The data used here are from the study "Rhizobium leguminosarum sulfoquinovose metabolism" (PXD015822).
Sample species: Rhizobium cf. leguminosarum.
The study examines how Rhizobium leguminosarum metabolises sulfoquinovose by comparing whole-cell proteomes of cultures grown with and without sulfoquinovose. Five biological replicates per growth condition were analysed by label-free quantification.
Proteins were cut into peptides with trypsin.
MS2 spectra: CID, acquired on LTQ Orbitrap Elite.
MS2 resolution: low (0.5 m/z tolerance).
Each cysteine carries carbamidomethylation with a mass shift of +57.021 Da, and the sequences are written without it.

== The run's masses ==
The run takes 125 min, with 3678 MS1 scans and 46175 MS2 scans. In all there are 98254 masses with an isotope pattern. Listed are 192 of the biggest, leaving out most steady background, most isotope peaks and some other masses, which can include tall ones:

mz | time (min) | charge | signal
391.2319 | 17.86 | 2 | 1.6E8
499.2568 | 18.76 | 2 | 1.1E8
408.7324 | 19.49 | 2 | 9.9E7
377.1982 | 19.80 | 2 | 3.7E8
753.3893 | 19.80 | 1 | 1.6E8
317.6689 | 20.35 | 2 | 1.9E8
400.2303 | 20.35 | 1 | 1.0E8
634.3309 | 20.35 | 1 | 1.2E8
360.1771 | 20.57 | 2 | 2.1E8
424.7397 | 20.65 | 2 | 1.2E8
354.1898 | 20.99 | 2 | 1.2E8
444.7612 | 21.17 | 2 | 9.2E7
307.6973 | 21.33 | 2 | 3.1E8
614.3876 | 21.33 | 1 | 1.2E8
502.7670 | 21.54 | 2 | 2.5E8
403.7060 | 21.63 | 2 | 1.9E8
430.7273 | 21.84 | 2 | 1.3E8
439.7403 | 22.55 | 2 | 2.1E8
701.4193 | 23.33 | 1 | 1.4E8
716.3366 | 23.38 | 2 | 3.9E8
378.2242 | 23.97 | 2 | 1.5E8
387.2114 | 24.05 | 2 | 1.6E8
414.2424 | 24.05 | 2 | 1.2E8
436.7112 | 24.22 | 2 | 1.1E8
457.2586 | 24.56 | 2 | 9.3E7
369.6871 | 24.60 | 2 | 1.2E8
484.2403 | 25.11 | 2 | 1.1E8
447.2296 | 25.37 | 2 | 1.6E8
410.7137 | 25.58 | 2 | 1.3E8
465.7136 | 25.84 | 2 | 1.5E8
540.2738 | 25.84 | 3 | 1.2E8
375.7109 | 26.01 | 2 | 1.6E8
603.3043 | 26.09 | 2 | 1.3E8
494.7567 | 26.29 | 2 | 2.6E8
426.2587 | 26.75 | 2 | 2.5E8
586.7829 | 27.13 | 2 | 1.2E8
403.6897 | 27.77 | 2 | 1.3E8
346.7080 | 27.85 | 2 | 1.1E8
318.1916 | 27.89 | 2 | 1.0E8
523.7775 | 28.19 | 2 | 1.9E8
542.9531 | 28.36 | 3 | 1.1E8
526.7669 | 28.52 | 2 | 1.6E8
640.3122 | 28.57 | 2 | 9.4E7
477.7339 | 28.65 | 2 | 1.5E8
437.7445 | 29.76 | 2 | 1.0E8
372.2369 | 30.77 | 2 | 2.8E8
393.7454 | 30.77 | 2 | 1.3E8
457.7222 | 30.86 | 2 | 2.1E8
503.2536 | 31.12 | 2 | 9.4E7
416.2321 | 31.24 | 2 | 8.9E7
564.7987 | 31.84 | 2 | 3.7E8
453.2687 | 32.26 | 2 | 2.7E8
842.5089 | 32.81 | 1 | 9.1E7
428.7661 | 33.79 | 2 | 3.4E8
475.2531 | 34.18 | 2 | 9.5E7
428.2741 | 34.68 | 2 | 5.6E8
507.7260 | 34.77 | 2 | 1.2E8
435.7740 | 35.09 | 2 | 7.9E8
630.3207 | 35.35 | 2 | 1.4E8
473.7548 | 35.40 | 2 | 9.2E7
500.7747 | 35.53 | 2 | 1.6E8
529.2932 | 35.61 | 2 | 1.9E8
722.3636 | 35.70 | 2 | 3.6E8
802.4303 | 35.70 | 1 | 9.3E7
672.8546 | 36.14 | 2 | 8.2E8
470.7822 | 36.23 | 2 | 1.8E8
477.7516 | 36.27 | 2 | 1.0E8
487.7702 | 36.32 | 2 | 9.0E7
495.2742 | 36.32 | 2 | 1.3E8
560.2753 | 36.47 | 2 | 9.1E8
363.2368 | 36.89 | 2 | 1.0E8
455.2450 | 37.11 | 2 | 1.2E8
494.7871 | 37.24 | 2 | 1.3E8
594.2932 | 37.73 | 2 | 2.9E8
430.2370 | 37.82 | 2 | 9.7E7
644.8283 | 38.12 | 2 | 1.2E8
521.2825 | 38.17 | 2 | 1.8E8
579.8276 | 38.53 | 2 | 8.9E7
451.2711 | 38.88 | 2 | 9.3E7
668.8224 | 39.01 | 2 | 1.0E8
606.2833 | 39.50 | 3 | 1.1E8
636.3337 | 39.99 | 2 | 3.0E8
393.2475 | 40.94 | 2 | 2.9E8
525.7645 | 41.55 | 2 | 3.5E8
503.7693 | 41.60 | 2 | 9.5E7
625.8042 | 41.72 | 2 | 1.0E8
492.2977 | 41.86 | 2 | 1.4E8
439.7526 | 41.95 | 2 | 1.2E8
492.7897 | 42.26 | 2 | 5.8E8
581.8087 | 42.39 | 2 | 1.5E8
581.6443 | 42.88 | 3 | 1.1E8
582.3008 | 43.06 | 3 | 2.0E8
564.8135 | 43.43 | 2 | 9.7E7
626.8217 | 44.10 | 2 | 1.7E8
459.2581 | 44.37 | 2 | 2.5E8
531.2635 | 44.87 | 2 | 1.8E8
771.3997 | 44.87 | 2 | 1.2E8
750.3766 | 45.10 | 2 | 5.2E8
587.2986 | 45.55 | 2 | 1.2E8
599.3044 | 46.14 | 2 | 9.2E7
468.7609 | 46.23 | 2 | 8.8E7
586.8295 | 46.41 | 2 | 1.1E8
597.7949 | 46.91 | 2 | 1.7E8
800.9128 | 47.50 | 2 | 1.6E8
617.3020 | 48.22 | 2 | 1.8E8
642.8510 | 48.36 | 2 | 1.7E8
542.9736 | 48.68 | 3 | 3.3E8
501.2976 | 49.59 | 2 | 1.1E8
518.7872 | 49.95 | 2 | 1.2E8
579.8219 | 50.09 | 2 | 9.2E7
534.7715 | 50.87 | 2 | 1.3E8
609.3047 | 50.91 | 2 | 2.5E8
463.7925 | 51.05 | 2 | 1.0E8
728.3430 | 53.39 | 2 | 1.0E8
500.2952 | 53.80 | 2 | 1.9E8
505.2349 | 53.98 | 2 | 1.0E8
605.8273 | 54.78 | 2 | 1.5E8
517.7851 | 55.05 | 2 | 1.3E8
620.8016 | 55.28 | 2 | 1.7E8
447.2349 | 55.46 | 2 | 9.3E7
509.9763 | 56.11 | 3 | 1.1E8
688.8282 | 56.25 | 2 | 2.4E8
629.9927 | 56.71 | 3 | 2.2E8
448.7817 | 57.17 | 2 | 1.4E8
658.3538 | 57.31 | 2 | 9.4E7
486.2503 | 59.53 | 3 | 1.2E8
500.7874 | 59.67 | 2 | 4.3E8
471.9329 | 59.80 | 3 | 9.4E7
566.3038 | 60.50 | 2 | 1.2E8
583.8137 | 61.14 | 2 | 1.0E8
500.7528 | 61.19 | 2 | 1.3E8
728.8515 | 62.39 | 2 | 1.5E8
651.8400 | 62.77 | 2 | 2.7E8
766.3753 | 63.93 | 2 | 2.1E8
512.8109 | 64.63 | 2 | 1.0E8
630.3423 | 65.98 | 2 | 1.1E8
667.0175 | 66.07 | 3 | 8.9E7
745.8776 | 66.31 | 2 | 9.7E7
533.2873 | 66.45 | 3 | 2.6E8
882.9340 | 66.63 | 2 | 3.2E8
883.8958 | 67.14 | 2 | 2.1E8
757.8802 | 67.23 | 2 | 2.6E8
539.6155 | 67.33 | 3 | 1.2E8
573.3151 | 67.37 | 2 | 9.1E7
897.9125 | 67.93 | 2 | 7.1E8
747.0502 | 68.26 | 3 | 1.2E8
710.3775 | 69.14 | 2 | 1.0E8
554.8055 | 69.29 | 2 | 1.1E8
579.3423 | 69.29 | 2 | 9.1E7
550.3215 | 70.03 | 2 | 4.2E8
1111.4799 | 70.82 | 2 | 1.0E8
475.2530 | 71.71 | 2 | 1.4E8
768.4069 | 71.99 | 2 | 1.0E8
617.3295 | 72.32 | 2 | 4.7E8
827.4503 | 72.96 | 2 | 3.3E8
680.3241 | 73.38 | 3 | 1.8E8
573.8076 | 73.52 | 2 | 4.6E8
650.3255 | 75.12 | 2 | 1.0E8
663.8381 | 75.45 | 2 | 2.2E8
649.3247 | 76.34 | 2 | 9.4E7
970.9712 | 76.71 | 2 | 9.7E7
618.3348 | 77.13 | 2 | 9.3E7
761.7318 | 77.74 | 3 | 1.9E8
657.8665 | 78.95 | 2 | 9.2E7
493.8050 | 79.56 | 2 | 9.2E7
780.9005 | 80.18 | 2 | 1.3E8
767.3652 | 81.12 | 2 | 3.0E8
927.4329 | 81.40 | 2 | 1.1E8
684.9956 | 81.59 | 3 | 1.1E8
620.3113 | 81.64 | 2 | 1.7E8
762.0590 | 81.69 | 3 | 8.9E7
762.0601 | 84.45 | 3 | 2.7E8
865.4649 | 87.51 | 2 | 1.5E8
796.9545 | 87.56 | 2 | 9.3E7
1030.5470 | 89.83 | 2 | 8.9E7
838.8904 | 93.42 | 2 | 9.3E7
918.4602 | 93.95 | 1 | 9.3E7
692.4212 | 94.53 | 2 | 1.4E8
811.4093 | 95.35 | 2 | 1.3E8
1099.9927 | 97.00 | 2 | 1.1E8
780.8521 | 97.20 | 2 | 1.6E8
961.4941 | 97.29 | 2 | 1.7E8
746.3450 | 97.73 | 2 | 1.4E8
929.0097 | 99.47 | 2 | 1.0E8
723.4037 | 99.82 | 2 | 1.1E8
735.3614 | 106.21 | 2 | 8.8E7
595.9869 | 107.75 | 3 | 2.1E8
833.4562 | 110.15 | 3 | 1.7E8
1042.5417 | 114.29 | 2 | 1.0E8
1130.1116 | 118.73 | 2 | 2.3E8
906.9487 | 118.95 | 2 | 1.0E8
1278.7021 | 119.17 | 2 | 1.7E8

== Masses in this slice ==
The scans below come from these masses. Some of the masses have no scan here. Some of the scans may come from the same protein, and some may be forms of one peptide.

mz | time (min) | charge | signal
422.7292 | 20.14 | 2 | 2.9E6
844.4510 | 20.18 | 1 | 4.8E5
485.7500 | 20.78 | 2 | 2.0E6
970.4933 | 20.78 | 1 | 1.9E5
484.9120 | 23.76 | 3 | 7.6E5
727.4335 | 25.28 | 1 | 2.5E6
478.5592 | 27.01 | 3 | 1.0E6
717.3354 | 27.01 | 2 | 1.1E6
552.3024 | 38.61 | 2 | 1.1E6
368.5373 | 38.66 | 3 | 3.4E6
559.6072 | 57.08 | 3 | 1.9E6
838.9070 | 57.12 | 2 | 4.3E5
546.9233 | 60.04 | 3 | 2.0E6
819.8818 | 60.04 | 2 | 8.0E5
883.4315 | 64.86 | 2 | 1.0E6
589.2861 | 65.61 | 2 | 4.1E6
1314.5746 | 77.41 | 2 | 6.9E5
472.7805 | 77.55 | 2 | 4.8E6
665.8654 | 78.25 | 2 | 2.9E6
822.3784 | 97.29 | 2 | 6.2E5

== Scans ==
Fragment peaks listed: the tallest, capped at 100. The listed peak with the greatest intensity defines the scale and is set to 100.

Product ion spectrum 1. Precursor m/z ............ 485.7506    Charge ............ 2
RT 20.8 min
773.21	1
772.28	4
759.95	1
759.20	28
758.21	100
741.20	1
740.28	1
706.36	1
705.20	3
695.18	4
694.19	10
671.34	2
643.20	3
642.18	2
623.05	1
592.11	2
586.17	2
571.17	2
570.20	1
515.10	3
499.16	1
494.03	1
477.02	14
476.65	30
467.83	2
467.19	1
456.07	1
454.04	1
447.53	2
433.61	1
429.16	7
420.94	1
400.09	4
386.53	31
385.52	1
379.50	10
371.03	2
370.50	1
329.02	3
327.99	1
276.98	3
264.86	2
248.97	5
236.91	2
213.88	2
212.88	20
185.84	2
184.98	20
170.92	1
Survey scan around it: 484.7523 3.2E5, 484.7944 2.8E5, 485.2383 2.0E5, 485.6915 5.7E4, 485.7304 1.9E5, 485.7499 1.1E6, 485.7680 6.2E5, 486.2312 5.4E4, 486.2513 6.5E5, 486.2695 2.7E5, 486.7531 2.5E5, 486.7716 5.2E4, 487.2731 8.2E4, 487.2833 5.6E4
Ion assignments: 329.02 y3 | 400.09 y4 | 515.10 y5 | 643.20 y7 | 758.21 y8 | 379.50 y8 2+ | 429.16 y9 2+ | 212.88 b2 | 571.17 b6 | 248.97 y5-H2O 2+ | 184.98 a2 | 476.65 precursor-H2O 2+ | 759.20 y8 M+1
Call: LVN(deam)GADAGPR
Reliability: 0.99
From: FAD-dependent oxidoreductase (EHI47_03300, A0A444IAV9, Rhizobium leguminosarum)

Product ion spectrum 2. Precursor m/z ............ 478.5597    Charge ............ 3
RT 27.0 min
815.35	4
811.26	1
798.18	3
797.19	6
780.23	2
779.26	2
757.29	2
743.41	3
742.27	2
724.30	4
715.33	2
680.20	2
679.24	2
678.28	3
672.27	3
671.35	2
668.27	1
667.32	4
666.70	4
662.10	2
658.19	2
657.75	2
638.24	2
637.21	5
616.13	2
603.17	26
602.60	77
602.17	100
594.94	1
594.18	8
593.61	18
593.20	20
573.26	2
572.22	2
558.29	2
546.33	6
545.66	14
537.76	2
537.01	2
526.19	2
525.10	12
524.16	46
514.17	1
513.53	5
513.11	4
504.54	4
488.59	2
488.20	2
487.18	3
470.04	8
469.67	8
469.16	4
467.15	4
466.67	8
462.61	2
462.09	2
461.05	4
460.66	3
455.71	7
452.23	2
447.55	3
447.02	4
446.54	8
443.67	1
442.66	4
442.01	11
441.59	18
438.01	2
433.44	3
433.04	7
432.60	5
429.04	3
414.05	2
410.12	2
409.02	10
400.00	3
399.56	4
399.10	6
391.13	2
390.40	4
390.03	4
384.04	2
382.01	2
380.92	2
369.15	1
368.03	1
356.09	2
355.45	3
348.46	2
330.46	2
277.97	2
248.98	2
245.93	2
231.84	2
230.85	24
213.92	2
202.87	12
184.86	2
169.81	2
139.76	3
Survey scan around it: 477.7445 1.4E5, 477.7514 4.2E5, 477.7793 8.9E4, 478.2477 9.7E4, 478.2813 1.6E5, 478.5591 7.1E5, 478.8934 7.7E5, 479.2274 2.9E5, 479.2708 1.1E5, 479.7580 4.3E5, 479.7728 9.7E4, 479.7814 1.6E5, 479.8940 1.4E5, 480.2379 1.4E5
Ion assignments: 245.93 y2 | 409.02 y3 | 524.16 y4 | 637.21 y5 | 724.30 y6 | 545.66 y9 2+ | 602.17 y10 2+ | 230.85 b2 | 797.19 b7 | 593.20 y10-H2O 2+ | 446.54 b8-H2O 2+ | 202.87 a2 | 410.12 y3 M+1 | 525.10 y4 M+1 | 638.24 y5 M+1 | 798.18 b7 M+1
Call: TEIDHNSIDYAR
Reliability: 0.99
From: FAD-dependent oxidoreductase (EHI47_03300, A0A444IAV9, Rhizobium leguminosarum)

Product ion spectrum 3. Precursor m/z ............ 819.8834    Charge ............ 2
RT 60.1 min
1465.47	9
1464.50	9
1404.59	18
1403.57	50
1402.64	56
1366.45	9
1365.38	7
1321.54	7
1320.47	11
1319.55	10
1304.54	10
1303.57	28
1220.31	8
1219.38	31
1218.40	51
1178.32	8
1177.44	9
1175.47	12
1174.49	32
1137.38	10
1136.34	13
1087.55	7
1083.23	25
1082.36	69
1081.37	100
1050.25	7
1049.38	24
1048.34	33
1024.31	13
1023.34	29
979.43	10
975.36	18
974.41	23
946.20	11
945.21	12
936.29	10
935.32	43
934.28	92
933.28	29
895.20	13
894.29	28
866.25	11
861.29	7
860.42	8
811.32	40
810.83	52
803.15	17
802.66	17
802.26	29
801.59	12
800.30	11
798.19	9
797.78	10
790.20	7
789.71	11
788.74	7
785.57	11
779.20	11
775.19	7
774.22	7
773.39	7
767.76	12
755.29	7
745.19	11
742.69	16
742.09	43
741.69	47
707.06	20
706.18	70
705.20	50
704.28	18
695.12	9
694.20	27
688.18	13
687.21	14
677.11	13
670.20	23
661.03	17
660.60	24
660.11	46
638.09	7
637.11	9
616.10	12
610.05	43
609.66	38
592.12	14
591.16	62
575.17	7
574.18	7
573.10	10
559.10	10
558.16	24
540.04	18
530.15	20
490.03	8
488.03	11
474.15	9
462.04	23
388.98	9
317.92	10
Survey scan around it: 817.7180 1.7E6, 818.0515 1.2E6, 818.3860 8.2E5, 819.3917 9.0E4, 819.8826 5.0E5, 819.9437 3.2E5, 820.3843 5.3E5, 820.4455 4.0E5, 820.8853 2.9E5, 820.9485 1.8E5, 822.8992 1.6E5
Ion assignments: 462.04 y4 | 591.16 y5 | 706.18 y6 | 934.28 y8 | 1081.37 y9 | 1218.40 y10 | 610.05 y10 2+ | 1319.55 y11 | 660.11 y11 2+ | 741.69 y12 2+ | 558.16 b5 | 705.20 b6 | 933.28 b8 | 1048.34 b9 | 1177.44 b10 | 1365.38 b12 | 1464.50 b13 | 540.04 b5-H2O | 687.21 b6-H2O | 800.30 b7-H2O | 530.15 a5 | 790.20 a7 | 810.83 precursor-H2O 2+ | 559.10 b5 M+1 | 592.12 y5 M+1 | 707.06 y6 M+1 | 935.32 y8 M+1 | 1049.38 b9 M+1 | 1082.36 y9 M+1 | 1178.32 b10 M+1 | 1219.38 y10 M+1
Call: GVYTHFLDDEGMVR
Reliability: 0.99
From: FAD-dependent oxidoreductase (EHI47_03300, A0A444IAV9, Rhizobium leguminosarum)

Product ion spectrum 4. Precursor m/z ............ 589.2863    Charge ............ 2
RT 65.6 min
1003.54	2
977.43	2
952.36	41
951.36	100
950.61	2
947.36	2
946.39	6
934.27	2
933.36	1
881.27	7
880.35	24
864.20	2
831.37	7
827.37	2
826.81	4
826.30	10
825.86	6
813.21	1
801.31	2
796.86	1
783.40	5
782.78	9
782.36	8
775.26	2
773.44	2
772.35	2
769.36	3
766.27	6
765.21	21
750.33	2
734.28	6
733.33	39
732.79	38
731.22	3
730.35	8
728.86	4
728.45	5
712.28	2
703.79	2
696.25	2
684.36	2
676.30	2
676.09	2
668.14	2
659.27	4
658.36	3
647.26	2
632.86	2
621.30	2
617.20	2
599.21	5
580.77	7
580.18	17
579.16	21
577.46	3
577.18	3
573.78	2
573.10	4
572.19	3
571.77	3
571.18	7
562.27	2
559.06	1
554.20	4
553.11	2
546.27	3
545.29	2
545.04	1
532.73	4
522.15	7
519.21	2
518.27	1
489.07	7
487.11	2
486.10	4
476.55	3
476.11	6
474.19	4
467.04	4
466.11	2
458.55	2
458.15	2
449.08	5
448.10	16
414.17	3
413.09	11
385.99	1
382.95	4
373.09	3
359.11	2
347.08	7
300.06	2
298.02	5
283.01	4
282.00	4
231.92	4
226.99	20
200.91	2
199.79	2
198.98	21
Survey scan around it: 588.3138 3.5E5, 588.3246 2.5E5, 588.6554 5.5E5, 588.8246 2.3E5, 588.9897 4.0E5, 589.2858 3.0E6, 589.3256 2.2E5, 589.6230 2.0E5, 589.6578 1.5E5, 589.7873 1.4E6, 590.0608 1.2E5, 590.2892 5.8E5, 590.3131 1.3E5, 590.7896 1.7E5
Ion assignments: 347.08 y3 | 448.10 y4 | 579.16 y5 | 765.21 y6 | 880.35 y7 | 951.36 y8 | 226.99 b2 | 413.09 b4 | 599.21 b5 | 730.35 b6 | 831.37 b7 | 946.39 b8 | 934.27 y8-NH3 | 198.98 a2 | 414.17 b4 M+1 | 449.08 y4 M+1 | 731.22 b6 M+1 | 766.27 y6 M+1 | 881.27 y7 M+1 | 947.36 b8 M+1 | 952.36 y8 M+1
Call: LIADWMTDGR
Reliability: 0.99
From: FAD-dependent oxidoreductase (EHI47_03300, A0A444IAV9, Rhizobium leguminosarum)

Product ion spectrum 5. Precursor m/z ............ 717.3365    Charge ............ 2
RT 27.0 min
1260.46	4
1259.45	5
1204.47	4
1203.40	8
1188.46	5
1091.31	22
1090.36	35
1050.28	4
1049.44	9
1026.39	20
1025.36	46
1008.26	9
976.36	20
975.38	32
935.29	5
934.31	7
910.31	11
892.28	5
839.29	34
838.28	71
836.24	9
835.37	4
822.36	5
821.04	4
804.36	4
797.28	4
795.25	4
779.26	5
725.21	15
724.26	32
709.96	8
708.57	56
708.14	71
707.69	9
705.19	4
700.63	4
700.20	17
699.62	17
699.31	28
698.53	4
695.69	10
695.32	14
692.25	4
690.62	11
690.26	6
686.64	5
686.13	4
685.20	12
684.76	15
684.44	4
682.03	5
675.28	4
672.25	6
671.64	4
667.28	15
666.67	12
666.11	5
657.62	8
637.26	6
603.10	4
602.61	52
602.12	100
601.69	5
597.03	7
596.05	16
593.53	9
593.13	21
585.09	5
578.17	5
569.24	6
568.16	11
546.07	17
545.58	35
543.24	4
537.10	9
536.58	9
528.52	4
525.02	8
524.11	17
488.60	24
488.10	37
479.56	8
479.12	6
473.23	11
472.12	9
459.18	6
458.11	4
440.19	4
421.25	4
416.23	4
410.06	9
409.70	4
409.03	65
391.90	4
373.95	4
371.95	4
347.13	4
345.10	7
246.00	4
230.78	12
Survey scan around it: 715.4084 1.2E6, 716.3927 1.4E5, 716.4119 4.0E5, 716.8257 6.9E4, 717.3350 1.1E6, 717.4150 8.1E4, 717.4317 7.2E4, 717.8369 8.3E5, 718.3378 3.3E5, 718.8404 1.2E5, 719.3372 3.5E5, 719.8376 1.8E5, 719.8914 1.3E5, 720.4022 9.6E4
Same neutral mass as scan 2, at another charge and at about the same time. Shared peaks include that scan's b7, y2, y3, y4, y5, y6, y9 2+ and y10 2+.
Ion assignments: 246.00 y2 | 409.03 y3 | 524.11 y4 | 637.26 y5 | 724.26 y6 | 838.28 y7 | 975.38 y8 | 488.10 y8 2+ | 1090.36 y9 | 545.58 y9 2+ | 1203.40 y10 | 602.12 y10 2+ | 666.67 y11 2+ | 459.18 b4 | 596.05 b5 | 797.28 b7 | 910.31 b8 | 1025.36 b9 | 1188.46 b10 | 1259.45 b11 | 536.58 y9-H2O 2+ | 593.13 y10-H2O 2+ | 578.17 b5-H2O | 692.25 b6-H2O | 779.26 b7-H2O | 892.28 b8-H2O | 1008.26 b9-NH3 | 568.16 a5 | 708.14 precursor-H2O 2+ | 525.02 y4 M+1 | 597.03 b5 M+1 | 725.21 y6 M+1 | 839.29 y7 M+1 | 976.36 y8 M+1 | 1026.39 b9 M+1 | 1091.31 y9 M+1 | 1204.47 y10 M+1 | 1260.46 b11 M+1
Call: TEIDHNSIDYAR
Reliability: 0.99
From: FAD-dependent oxidoreductase (EHI47_03300, A0A444IAV9, Rhizobium leguminosarum)

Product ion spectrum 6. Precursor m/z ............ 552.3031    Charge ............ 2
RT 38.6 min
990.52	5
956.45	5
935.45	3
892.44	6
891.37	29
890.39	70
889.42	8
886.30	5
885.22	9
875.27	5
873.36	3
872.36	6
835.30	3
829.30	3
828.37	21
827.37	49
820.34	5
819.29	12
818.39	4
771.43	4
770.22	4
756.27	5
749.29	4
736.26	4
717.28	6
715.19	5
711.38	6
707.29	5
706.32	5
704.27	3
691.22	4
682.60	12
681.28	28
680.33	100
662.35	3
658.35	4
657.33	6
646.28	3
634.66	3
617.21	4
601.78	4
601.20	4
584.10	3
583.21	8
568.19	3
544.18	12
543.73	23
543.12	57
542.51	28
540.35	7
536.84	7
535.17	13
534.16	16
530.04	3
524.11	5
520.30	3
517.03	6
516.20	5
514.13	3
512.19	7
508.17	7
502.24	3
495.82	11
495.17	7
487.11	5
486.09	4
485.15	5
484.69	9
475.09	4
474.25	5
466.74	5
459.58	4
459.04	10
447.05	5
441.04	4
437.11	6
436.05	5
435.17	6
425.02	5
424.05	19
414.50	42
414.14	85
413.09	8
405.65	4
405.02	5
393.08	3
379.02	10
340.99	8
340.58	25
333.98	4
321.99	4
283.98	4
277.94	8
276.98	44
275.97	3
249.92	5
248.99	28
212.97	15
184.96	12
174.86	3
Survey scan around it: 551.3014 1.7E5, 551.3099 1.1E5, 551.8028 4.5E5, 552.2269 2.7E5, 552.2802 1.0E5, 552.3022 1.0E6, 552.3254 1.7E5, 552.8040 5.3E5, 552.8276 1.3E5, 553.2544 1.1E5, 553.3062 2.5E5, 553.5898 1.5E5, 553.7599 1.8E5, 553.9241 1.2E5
Ion assignments: 413.09 y3 | 512.19 y4 | 583.21 y5 | 680.33 y6 | 340.58 y6 2+ | 827.37 y7 | 414.14 y7 2+ | 990.52 y8 | 495.82 y8 2+ | 276.98 b2 | 424.05 b3 | 691.22 b6 | 495.17 y4-NH3 | 662.35 y6-H2O | 248.99 a2 | 543.12 precursor-H2O 2+ | 425.02 b3 M+1 | 584.10 y5 M+1 | 681.28 y6 M+1
Call: IYFPAVHTR
Reliability: 0.99
From: FAD-dependent oxidoreductase (EHI47_03300, A0A444IAV9, Rhizobium leguminosarum)

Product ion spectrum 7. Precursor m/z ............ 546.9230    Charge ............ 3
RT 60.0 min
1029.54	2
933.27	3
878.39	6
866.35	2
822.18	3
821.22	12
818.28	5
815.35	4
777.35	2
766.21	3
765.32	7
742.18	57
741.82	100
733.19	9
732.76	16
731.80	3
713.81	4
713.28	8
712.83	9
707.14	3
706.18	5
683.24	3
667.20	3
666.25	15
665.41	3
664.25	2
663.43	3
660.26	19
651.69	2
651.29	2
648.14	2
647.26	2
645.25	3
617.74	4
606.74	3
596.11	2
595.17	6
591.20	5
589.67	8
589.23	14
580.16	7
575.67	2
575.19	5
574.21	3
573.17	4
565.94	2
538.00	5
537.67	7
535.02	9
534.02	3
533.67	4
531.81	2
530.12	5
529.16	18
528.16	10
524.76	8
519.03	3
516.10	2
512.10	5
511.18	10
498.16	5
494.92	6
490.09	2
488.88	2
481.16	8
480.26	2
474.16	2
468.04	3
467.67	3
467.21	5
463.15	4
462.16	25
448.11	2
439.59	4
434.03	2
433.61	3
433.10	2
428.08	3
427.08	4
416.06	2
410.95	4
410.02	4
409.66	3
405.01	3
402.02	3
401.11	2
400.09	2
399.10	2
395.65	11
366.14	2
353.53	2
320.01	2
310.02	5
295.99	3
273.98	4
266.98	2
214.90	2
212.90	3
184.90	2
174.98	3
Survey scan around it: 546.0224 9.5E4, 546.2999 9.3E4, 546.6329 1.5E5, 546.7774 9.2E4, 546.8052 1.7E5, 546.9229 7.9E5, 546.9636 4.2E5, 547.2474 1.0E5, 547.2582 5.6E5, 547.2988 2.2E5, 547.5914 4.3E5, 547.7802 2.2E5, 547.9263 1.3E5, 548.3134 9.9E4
The same neutral mass as scan 3, in a different charge state and at about the same time. Shared peaks include scan 3's y4, y5, y11 2+ and y12 2+.
Ion assignments: 462.16 y4 | 591.20 y5 | 821.22 y7 | 660.26 y11 2+ | 741.82 y12 2+ | 528.16 y13 3+ | 589.23 b10 2+ | 732.76 b13 2+ or y12-H2O 2+ | 463.15 y4 M+1 | 822.18 y7 M+1
Call: GVYTHFLDDEGMVR
Reliability: 0.99
From: FAD-dependent oxidoreductase (EHI47_03300, A0A444IAV9, Rhizobium leguminosarum)

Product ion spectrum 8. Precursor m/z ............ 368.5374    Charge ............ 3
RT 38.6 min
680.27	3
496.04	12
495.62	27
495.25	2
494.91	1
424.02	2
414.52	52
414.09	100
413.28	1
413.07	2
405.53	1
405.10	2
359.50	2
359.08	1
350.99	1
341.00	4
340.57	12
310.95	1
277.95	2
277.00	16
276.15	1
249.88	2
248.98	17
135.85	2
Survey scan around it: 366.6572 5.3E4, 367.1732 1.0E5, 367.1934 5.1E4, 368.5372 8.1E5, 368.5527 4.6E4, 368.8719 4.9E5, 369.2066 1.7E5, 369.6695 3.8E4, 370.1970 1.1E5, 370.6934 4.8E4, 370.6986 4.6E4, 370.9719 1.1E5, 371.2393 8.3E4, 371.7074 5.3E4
The same neutral mass as scan 6, in a different charge state and at about the same time. Recurring here: scan 6's b2, b3, y6, y6 2+, y7 2+ and y8 2+.
Ion assignments: 680.27 y6 | 340.57 y6 2+ | 414.09 y7 2+ | 495.62 y8 2+ | 277.00 b2 | 424.02 b3 | 405.10 y7-H2O 2+ | 248.98 a2 | 135.85 immonium Y
Call: IYFPAVHTR
Reliability: 0.99
From: FAD-dependent oxidoreductase (EHI47_03300, A0A444IAV9, Rhizobium leguminosarum)

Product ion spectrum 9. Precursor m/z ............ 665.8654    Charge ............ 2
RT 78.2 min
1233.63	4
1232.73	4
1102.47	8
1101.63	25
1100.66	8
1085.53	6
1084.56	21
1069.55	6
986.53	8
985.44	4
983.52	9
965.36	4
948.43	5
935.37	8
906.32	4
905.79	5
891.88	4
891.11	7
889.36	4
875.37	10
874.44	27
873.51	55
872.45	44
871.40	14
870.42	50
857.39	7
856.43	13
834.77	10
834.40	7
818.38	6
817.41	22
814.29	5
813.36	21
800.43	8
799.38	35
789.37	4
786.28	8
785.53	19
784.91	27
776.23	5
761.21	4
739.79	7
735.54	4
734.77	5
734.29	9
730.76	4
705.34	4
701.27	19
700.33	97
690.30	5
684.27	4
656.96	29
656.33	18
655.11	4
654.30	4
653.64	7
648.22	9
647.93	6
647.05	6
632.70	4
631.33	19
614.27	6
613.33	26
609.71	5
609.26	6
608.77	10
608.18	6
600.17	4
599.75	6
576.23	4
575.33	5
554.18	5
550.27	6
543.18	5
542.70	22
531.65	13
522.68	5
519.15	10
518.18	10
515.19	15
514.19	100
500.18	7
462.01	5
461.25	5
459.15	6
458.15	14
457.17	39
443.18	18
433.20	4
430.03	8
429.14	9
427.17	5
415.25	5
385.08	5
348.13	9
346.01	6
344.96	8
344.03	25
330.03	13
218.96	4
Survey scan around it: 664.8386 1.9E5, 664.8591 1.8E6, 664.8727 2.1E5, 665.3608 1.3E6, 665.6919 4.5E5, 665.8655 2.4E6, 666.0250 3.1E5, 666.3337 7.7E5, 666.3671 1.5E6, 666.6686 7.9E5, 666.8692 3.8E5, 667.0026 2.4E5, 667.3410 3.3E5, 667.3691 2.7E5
Ion assignments: 457.17 y4 | 514.19 y5 | 700.33 y6 | 813.36 y7 | 870.42 y8 | 983.52 y9 | 1084.56 y10 | 542.70 y10 2+ | 348.13 b3 | 461.25 b4 | 518.18 b5 | 631.33 b6 | 817.41 b7 | 1085.53 b10 | 443.18 b4-H2O | 500.18 b5-H2O | 613.33 b6-H2O | 799.38 b7-H2O | 856.43 b8-H2O | 433.20 a4 | 656.96 precursor-H2O 2+ | 458.15 y4 M+1 | 515.19 y5 M+1 | 614.27 b6-H2O M+1 | 701.27 y6 M+1 | 800.43 b7-H2O M+1 | 814.29 y7 M+1 | 818.38 b7 M+1 | 857.39 b8-H2O M+1 | 871.40 y8 M+1
Call: FVTIGIWGPNAR
Reliability: 0.99
From: FAD-dependent oxidoreductase (EHI47_03300, A0A444IAV9, Rhizobium leguminosarum)

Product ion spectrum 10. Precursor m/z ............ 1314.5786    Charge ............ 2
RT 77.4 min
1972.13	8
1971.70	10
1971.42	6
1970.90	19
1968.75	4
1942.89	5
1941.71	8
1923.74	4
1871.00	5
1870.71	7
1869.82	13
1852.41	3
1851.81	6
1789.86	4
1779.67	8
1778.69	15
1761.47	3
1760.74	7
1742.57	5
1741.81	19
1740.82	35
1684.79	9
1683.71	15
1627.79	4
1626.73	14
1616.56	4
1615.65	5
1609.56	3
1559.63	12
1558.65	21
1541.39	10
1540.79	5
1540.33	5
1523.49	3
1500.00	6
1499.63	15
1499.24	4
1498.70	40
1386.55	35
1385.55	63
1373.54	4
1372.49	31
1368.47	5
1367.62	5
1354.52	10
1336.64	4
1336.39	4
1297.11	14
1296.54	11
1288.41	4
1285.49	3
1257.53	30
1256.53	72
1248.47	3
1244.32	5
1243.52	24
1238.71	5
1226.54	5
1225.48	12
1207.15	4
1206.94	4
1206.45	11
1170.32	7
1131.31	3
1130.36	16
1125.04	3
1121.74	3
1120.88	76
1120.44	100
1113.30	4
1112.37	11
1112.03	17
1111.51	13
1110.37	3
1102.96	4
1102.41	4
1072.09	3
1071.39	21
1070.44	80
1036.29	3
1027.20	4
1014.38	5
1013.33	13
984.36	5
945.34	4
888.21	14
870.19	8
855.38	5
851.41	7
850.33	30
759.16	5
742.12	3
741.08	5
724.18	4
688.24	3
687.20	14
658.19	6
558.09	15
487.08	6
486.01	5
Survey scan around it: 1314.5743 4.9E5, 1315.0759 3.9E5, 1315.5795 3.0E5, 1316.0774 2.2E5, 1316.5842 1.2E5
Ion assignments: 487.08 y4 | 558.09 y5 | 687.20 y6 | 850.33 y7 | 1013.33 y8 | 1070.44 y9 | 1256.53 y10 | 1385.55 y11 | 1498.70 y12 | 1626.73 y13 | 1683.71 y14 | 1740.82 y15 | 1869.82 y16 | 1970.90 y17 | 1072.09 y19 2+ | 1120.44 y20 2+ | 1206.45 y22 2+ | 486.01 b5 | 658.19 b7 | 759.16 b8 | 888.21 b9 | 945.34 b10 | 1130.36 b12 | 1243.52 b13 | 1372.49 b14 | 1558.65 b15 | 1615.65 b16 | 1778.69 b17 | 1941.71 b18 | 1367.62 y11-H2O | 1851.81 y16-H2O | 1111.51 y20-H2O 2+ | 870.19 b9-H2O | 984.36 b11-H2O | 1225.48 b13-H2O | 1354.52 b14-H2O | 1760.74 b17-H2O | 1923.74 b18-H2O | 1102.41 a12 | 688.24 y6 M+1 | 851.41 y7 M+1 | 1014.38 y8 M+1 | 1071.39 y9 M+1 | 1131.31 b12 M+1 | 1244.32 b13 M+1 | 1257.53 y10 M+1 | 1373.54 b14 M+1 | 1386.55 y11 M+1 | 1559.63 b15 M+1 | 1616.56 b16 M+1 | 1627.79 y13 M+1 | 1684.79 y14 M+1 | 1741.81 y15 M+1 | 1779.67 b17 M+1 | 1870.71 y16 M+1 | 1942.89 b18 M+1
Call: DTGDPATTEGGQIEWGYYEATNPR
Reliability: 0.99
From: FAD-dependent oxidoreductase (EHI47_03300, A0A444IAV9, Rhizobium leguminosarum)

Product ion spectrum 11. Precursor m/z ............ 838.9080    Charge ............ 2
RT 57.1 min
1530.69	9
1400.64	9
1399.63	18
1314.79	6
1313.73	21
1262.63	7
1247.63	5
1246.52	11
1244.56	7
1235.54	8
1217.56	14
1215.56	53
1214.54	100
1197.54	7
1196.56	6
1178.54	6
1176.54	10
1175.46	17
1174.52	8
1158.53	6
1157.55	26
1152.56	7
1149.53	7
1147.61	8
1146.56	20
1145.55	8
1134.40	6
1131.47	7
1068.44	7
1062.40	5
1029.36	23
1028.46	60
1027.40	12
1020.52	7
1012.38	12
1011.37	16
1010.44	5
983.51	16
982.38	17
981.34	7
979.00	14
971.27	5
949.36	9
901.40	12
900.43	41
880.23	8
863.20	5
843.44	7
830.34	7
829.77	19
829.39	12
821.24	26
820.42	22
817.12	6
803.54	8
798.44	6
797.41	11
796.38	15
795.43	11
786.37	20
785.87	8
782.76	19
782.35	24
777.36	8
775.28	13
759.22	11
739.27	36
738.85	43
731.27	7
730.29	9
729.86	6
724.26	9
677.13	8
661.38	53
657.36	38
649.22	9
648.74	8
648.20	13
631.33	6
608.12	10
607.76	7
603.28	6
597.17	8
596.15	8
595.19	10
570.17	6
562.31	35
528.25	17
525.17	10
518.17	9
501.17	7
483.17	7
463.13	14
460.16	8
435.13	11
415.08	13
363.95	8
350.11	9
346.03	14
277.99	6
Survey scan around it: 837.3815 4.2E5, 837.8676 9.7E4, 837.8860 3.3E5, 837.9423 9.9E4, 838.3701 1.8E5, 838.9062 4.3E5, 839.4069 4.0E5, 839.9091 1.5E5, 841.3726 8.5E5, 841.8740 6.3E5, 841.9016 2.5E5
Ion assignments: 415.08 y3 | 528.25 y4 | 657.36 y5 | 843.44 y6 | 900.43 y7 | 1028.46 y8 | 1157.55 y9 | 1214.54 y10 | 607.76 y10 2+ | 1313.73 y11 | 738.85 y12 2+ | 782.35 y13 2+ | 463.13 b4 | 777.36 b7 | 1020.52 b9 | 1149.53 b10 | 1262.63 b11 | 1399.63 b12 | 1530.69 b13 | 1010.44 y8-H2O | 1196.56 y10-H2O | 1197.54 y10-NH3 | 729.86 y12-H2O 2+ | 631.33 b6-H2O | 1131.47 b10-H2O | 1244.56 b11-H2O | 829.77 precursor-H2O 2+ | 901.40 y7 M+1 | 1029.36 y8 M+1 | 1158.53 y9 M+1 | 1215.56 y10 M+1 | 1314.79 y11 M+1 | 1400.64 b12 M+1
Call: ISYVGEQGWELHMK
Reliability: 0.99
From: FAD-dependent oxidoreductase (EHI47_03300, A0A444IAV9, Rhizobium leguminosarum)

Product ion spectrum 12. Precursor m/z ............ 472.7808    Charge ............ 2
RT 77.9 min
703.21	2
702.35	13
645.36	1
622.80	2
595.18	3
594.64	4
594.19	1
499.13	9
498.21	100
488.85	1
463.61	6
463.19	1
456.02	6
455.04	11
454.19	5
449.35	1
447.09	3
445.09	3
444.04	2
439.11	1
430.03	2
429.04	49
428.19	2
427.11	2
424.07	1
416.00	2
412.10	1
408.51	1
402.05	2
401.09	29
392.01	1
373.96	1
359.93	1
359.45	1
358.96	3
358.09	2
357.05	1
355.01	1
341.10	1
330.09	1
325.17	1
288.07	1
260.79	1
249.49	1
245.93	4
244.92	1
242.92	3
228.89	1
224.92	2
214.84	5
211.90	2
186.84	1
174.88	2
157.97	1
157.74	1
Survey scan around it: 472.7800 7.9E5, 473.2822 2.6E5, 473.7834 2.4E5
Ion assignments: 174.88 y1 | 401.09 y3 | 498.21 y4 | 702.35 y6 | 242.92 b2 | 447.09 b4 | 429.04 b4-H2O | 463.61 precursor-H2O 2+ | 402.05 y3 M+1 | 430.03 b4-H2O M+1 | 499.13 y4 M+1 | 703.21 y6 M+1
Call: EIGFPLLR
Reliability: 0.99
From: FAD-dependent oxidoreductase (EHI47_03300, A0A444IAV9, Rhizobium leguminosarum)

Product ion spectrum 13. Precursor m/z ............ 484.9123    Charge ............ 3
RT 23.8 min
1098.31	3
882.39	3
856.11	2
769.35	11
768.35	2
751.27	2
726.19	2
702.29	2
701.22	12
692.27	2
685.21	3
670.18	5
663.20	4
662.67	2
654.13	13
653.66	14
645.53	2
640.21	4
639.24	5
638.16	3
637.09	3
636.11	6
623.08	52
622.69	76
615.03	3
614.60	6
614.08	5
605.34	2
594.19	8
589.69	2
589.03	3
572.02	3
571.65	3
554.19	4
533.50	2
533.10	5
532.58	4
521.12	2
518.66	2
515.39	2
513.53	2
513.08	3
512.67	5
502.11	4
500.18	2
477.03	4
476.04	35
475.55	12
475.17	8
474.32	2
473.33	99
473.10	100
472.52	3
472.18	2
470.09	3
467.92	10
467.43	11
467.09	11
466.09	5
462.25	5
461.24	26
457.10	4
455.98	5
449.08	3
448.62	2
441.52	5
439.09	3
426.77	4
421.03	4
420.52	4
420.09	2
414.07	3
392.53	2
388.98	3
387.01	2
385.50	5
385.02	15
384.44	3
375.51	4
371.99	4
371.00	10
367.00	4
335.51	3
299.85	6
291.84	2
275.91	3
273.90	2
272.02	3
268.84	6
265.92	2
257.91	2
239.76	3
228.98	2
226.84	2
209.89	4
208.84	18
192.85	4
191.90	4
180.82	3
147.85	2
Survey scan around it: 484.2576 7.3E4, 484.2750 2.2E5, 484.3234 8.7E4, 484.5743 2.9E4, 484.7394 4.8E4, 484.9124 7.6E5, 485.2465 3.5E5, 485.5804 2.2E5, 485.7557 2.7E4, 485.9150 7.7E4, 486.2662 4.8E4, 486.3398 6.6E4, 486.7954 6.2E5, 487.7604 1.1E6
Ion assignments: 768.35 y6 | 385.02 y6 2+ | 882.39 y7 | 622.69 y11 2+ | 461.24 y12 3+ | 500.18 b5 | 685.21 b7 | 476.04 b9 2+ | 653.66 b12 2+ | 467.09 b9-H2O 2+
Call: AHGYAANEHLLEK
Reliability: 0.99
From: FAD-dependent oxidoreductase (EHI47_03300, A0A444IAV9, Rhizobium leguminosarum)

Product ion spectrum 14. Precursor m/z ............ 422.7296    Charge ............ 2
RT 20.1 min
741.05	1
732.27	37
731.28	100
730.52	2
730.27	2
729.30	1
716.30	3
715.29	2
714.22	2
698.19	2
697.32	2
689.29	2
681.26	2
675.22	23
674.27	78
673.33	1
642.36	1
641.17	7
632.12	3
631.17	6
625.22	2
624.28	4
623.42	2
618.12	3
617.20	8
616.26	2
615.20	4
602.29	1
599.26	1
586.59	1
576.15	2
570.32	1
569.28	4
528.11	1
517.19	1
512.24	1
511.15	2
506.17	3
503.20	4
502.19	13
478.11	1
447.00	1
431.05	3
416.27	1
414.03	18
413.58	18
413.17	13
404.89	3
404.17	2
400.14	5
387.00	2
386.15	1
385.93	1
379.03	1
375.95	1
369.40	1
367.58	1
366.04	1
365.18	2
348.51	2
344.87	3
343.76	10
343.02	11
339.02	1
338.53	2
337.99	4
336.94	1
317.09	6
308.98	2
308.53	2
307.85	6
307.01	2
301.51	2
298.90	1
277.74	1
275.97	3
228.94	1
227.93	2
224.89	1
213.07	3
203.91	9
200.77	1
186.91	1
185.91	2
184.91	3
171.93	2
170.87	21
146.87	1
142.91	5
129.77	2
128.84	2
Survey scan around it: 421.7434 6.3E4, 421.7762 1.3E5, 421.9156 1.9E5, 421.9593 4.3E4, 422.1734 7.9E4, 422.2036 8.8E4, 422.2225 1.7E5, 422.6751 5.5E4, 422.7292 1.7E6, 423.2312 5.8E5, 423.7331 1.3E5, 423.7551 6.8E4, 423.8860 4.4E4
Ion assignments: 203.91 y2 | 317.09 y3 | 431.05 y4 | 502.19 y5 | 617.20 y6 | 674.27 y7 | 731.28 y8 | 170.87 b2 | 343.02 b4 | 414.03 b5 | 641.17 b7 | 413.17 y4-H2O | 714.22 y8-NH3 | 681.26 b8-NH3 | 142.91 a2 | 413.58 precursor-H2O 2+ | 503.20 y5 M+1 | 618.12 y6 M+1 | 642.36 b7 M+1 | 675.22 y7 M+1 | 732.27 y8 M+1
Call: IGGDANIGK
Reliability: 0.99
From: FAD-dependent oxidoreductase (EHI47_03300, A0A444IAV9, Rhizobium leguminosarum)

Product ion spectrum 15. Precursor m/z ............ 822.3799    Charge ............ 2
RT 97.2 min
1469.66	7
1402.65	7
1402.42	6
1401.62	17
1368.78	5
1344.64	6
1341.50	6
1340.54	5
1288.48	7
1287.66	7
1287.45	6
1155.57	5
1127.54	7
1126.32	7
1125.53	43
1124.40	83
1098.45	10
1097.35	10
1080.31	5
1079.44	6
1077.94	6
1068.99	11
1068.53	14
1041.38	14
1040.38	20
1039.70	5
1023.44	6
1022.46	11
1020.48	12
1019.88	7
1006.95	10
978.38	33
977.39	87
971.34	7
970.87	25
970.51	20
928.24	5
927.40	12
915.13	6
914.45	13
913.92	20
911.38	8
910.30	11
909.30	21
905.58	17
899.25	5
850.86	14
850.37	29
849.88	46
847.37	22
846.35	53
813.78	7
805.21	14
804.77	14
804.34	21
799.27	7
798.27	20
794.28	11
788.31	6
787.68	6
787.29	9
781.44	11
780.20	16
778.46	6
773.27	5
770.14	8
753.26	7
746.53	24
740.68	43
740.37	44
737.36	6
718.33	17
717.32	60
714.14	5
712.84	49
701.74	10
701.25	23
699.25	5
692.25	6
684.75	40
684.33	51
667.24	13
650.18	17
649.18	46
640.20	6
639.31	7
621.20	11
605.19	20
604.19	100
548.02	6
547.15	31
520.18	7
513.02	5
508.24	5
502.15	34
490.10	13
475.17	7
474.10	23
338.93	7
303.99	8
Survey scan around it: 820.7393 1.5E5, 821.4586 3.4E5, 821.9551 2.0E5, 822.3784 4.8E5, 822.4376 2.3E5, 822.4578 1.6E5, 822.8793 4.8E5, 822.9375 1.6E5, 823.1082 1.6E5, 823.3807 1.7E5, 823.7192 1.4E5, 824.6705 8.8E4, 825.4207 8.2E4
Ion assignments: 303.99 y2 | 490.10 y3 | 547.15 y4 | 604.19 y5 | 717.32 y6 | 846.35 y7 | 977.39 y8 | 1124.40 y9 | 1287.45 y10 | 1344.64 y11 | 1401.62 y12 | 701.25 y12 2+ | 520.18 b5 | 667.24 b6 | 798.27 b7 | 927.40 b8 | 1040.38 b9 | 1097.35 b10 | 1340.54 b12 | 1469.66 b13 | 699.25 y6-H2O | 502.15 b5-H2O | 649.18 b6-H2O | 780.20 b7-H2O | 909.30 b8-H2O | 1022.46 b9-H2O | 1079.44 b10-H2O | 639.31 a6 | 548.02 y4 M+1 | 605.19 y5 M+1 | 650.18 b6-H2O M+1 | 718.33 y6 M+1 | 799.27 b7 M+1 | 847.37 y7 M+1 | 910.30 b8-H2O M+1 | 928.24 b8 M+1 | 978.38 y8 M+1 | 1023.44 b9-H2O M+1 | 1041.38 b9 M+1 | 1080.31 b10-H2O M+1 | 1125.53 y9 M+1 | 1402.42 y12 M+1
Call: ELGGYFMELGGWER
Reliability: 0.99
From: FAD-dependent oxidoreductase (EHI47_03300, A0A444IAV9, Rhizobium leguminosarum)

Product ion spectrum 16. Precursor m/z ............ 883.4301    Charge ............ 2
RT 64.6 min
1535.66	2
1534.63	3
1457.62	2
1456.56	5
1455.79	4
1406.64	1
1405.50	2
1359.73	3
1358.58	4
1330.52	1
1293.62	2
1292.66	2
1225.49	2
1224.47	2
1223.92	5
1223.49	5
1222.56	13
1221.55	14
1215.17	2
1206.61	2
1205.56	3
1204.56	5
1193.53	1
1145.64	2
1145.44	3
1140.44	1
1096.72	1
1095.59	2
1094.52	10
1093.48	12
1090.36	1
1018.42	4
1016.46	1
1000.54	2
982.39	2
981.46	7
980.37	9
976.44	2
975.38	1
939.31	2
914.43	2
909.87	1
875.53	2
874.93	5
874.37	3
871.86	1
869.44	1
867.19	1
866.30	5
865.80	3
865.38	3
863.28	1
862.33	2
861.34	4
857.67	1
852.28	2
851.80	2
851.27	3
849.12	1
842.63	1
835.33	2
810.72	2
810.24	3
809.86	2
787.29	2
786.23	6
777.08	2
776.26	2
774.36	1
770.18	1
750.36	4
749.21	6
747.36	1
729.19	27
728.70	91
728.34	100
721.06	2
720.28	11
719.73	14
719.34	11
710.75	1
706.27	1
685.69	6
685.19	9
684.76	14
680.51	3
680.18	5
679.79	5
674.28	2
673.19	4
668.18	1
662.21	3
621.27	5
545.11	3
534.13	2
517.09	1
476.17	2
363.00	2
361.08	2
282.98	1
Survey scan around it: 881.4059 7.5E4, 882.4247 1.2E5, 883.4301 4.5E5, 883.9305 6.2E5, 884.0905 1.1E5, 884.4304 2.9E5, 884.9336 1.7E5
Ion assignments: 621.27 y5 | 750.36 y6 | 980.37 y8 | 1093.48 y9 | 1221.55 y10 | 1358.58 y11 | 679.79 y11 2+ | 1455.79 y12 | 728.34 y12 2+ | 545.11 b4 | 673.19 b5 | 786.23 b6 | 1145.44 b9 | 1292.66 b10 | 1405.50 b11 | 1534.63 b12 | 861.34 y7-H2O | 1204.56 y10-NH3 | 719.34 y12-H2O 2+ | 874.37 precursor-H2O 2+ | 674.28 b5 M+1 | 787.29 b6 M+1 | 1094.52 y9 M+1 | 1205.56 y10-NH3 M+1 | 1222.56 y10 M+1 | 1293.62 b10 M+1 | 1359.73 y11 M+1 | 1406.64 b11 M+1 | 1535.66 b12 M+1
Call: FYPHQLTEEFIEGR
Reliability: 0.99
From: FAD-dependent oxidoreductase (EHI47_03300, A0A444IAV9, Rhizobium leguminosarum)

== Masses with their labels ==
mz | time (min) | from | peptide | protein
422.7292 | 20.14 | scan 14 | IGGDANIGK | FAD-dependent oxidoreductase (A0A444IAV9)
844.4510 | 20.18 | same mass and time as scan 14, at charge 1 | IGGDANIGK | FAD-dependent oxidoreductase (A0A444IAV9)
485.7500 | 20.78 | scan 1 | LVN(deam)GADAGPR | FAD-dependent oxidoreductase (A0A444IAV9)
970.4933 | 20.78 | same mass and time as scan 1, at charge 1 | LVN(deam)GADAGPR | FAD-dependent oxidoreductase (A0A444IAV9)
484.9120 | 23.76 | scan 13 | AHGYAANEHLLEK | FAD-dependent oxidoreductase (A0A444IAV9)
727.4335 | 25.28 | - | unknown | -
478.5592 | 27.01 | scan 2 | TEIDHNSIDYAR | FAD-dependent oxidoreductase (A0A444IAV9)
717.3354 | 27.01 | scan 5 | TEIDHNSIDYAR | FAD-dependent oxidoreductase (A0A444IAV9)
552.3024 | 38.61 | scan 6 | IYFPAVHTR | FAD-dependent oxidoreductase (A0A444IAV9)
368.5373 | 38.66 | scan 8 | IYFPAVHTR | FAD-dependent oxidoreductase (A0A444IAV9)
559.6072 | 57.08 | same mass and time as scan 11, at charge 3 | ISYVGEQGWELHMK | FAD-dependent oxidoreductase (A0A444IAV9)
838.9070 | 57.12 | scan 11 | ISYVGEQGWELHMK | FAD-dependent oxidoreductase (A0A444IAV9)
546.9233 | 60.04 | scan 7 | GVYTHFLDDEGMVR | FAD-dependent oxidoreductase (A0A444IAV9)
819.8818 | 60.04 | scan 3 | GVYTHFLDDEGMVR | FAD-dependent oxidoreductase (A0A444IAV9)
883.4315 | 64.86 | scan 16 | FYPHQLTEEFIEGR | FAD-dependent oxidoreductase (A0A444IAV9)
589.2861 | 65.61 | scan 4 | LIADWMTDGR | FAD-dependent oxidoreductase (A0A444IAV9)
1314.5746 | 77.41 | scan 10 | DTGDPATTEGGQIEWGYYEATNPR | FAD-dependent oxidoreductase (A0A444IAV9)
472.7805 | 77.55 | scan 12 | EIGFPLLR | FAD-dependent oxidoreductase (A0A444IAV9)
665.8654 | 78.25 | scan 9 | FVTIGIWGPNAR | FAD-dependent oxidoreductase (A0A444IAV9)
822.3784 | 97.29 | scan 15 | ELGGYFMELGGWER | FAD-dependent oxidoreductase (A0A444IAV9)

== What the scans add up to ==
- Scans 1, 2, 3, 4, 5, 6, 7, 8, 9, 10, 11, 12, 13, 14, 15 and 16: 13 peptides of FAD-dependent oxidoreductase (EHI47_03300, A0A444IAV9, Rhizobium leguminosarum). These scans cover residues 246-253, 263-286, 378-413, 421-429, 449-475, 537-559, 573-582, 607-618 and 656-669 of its 853 residues.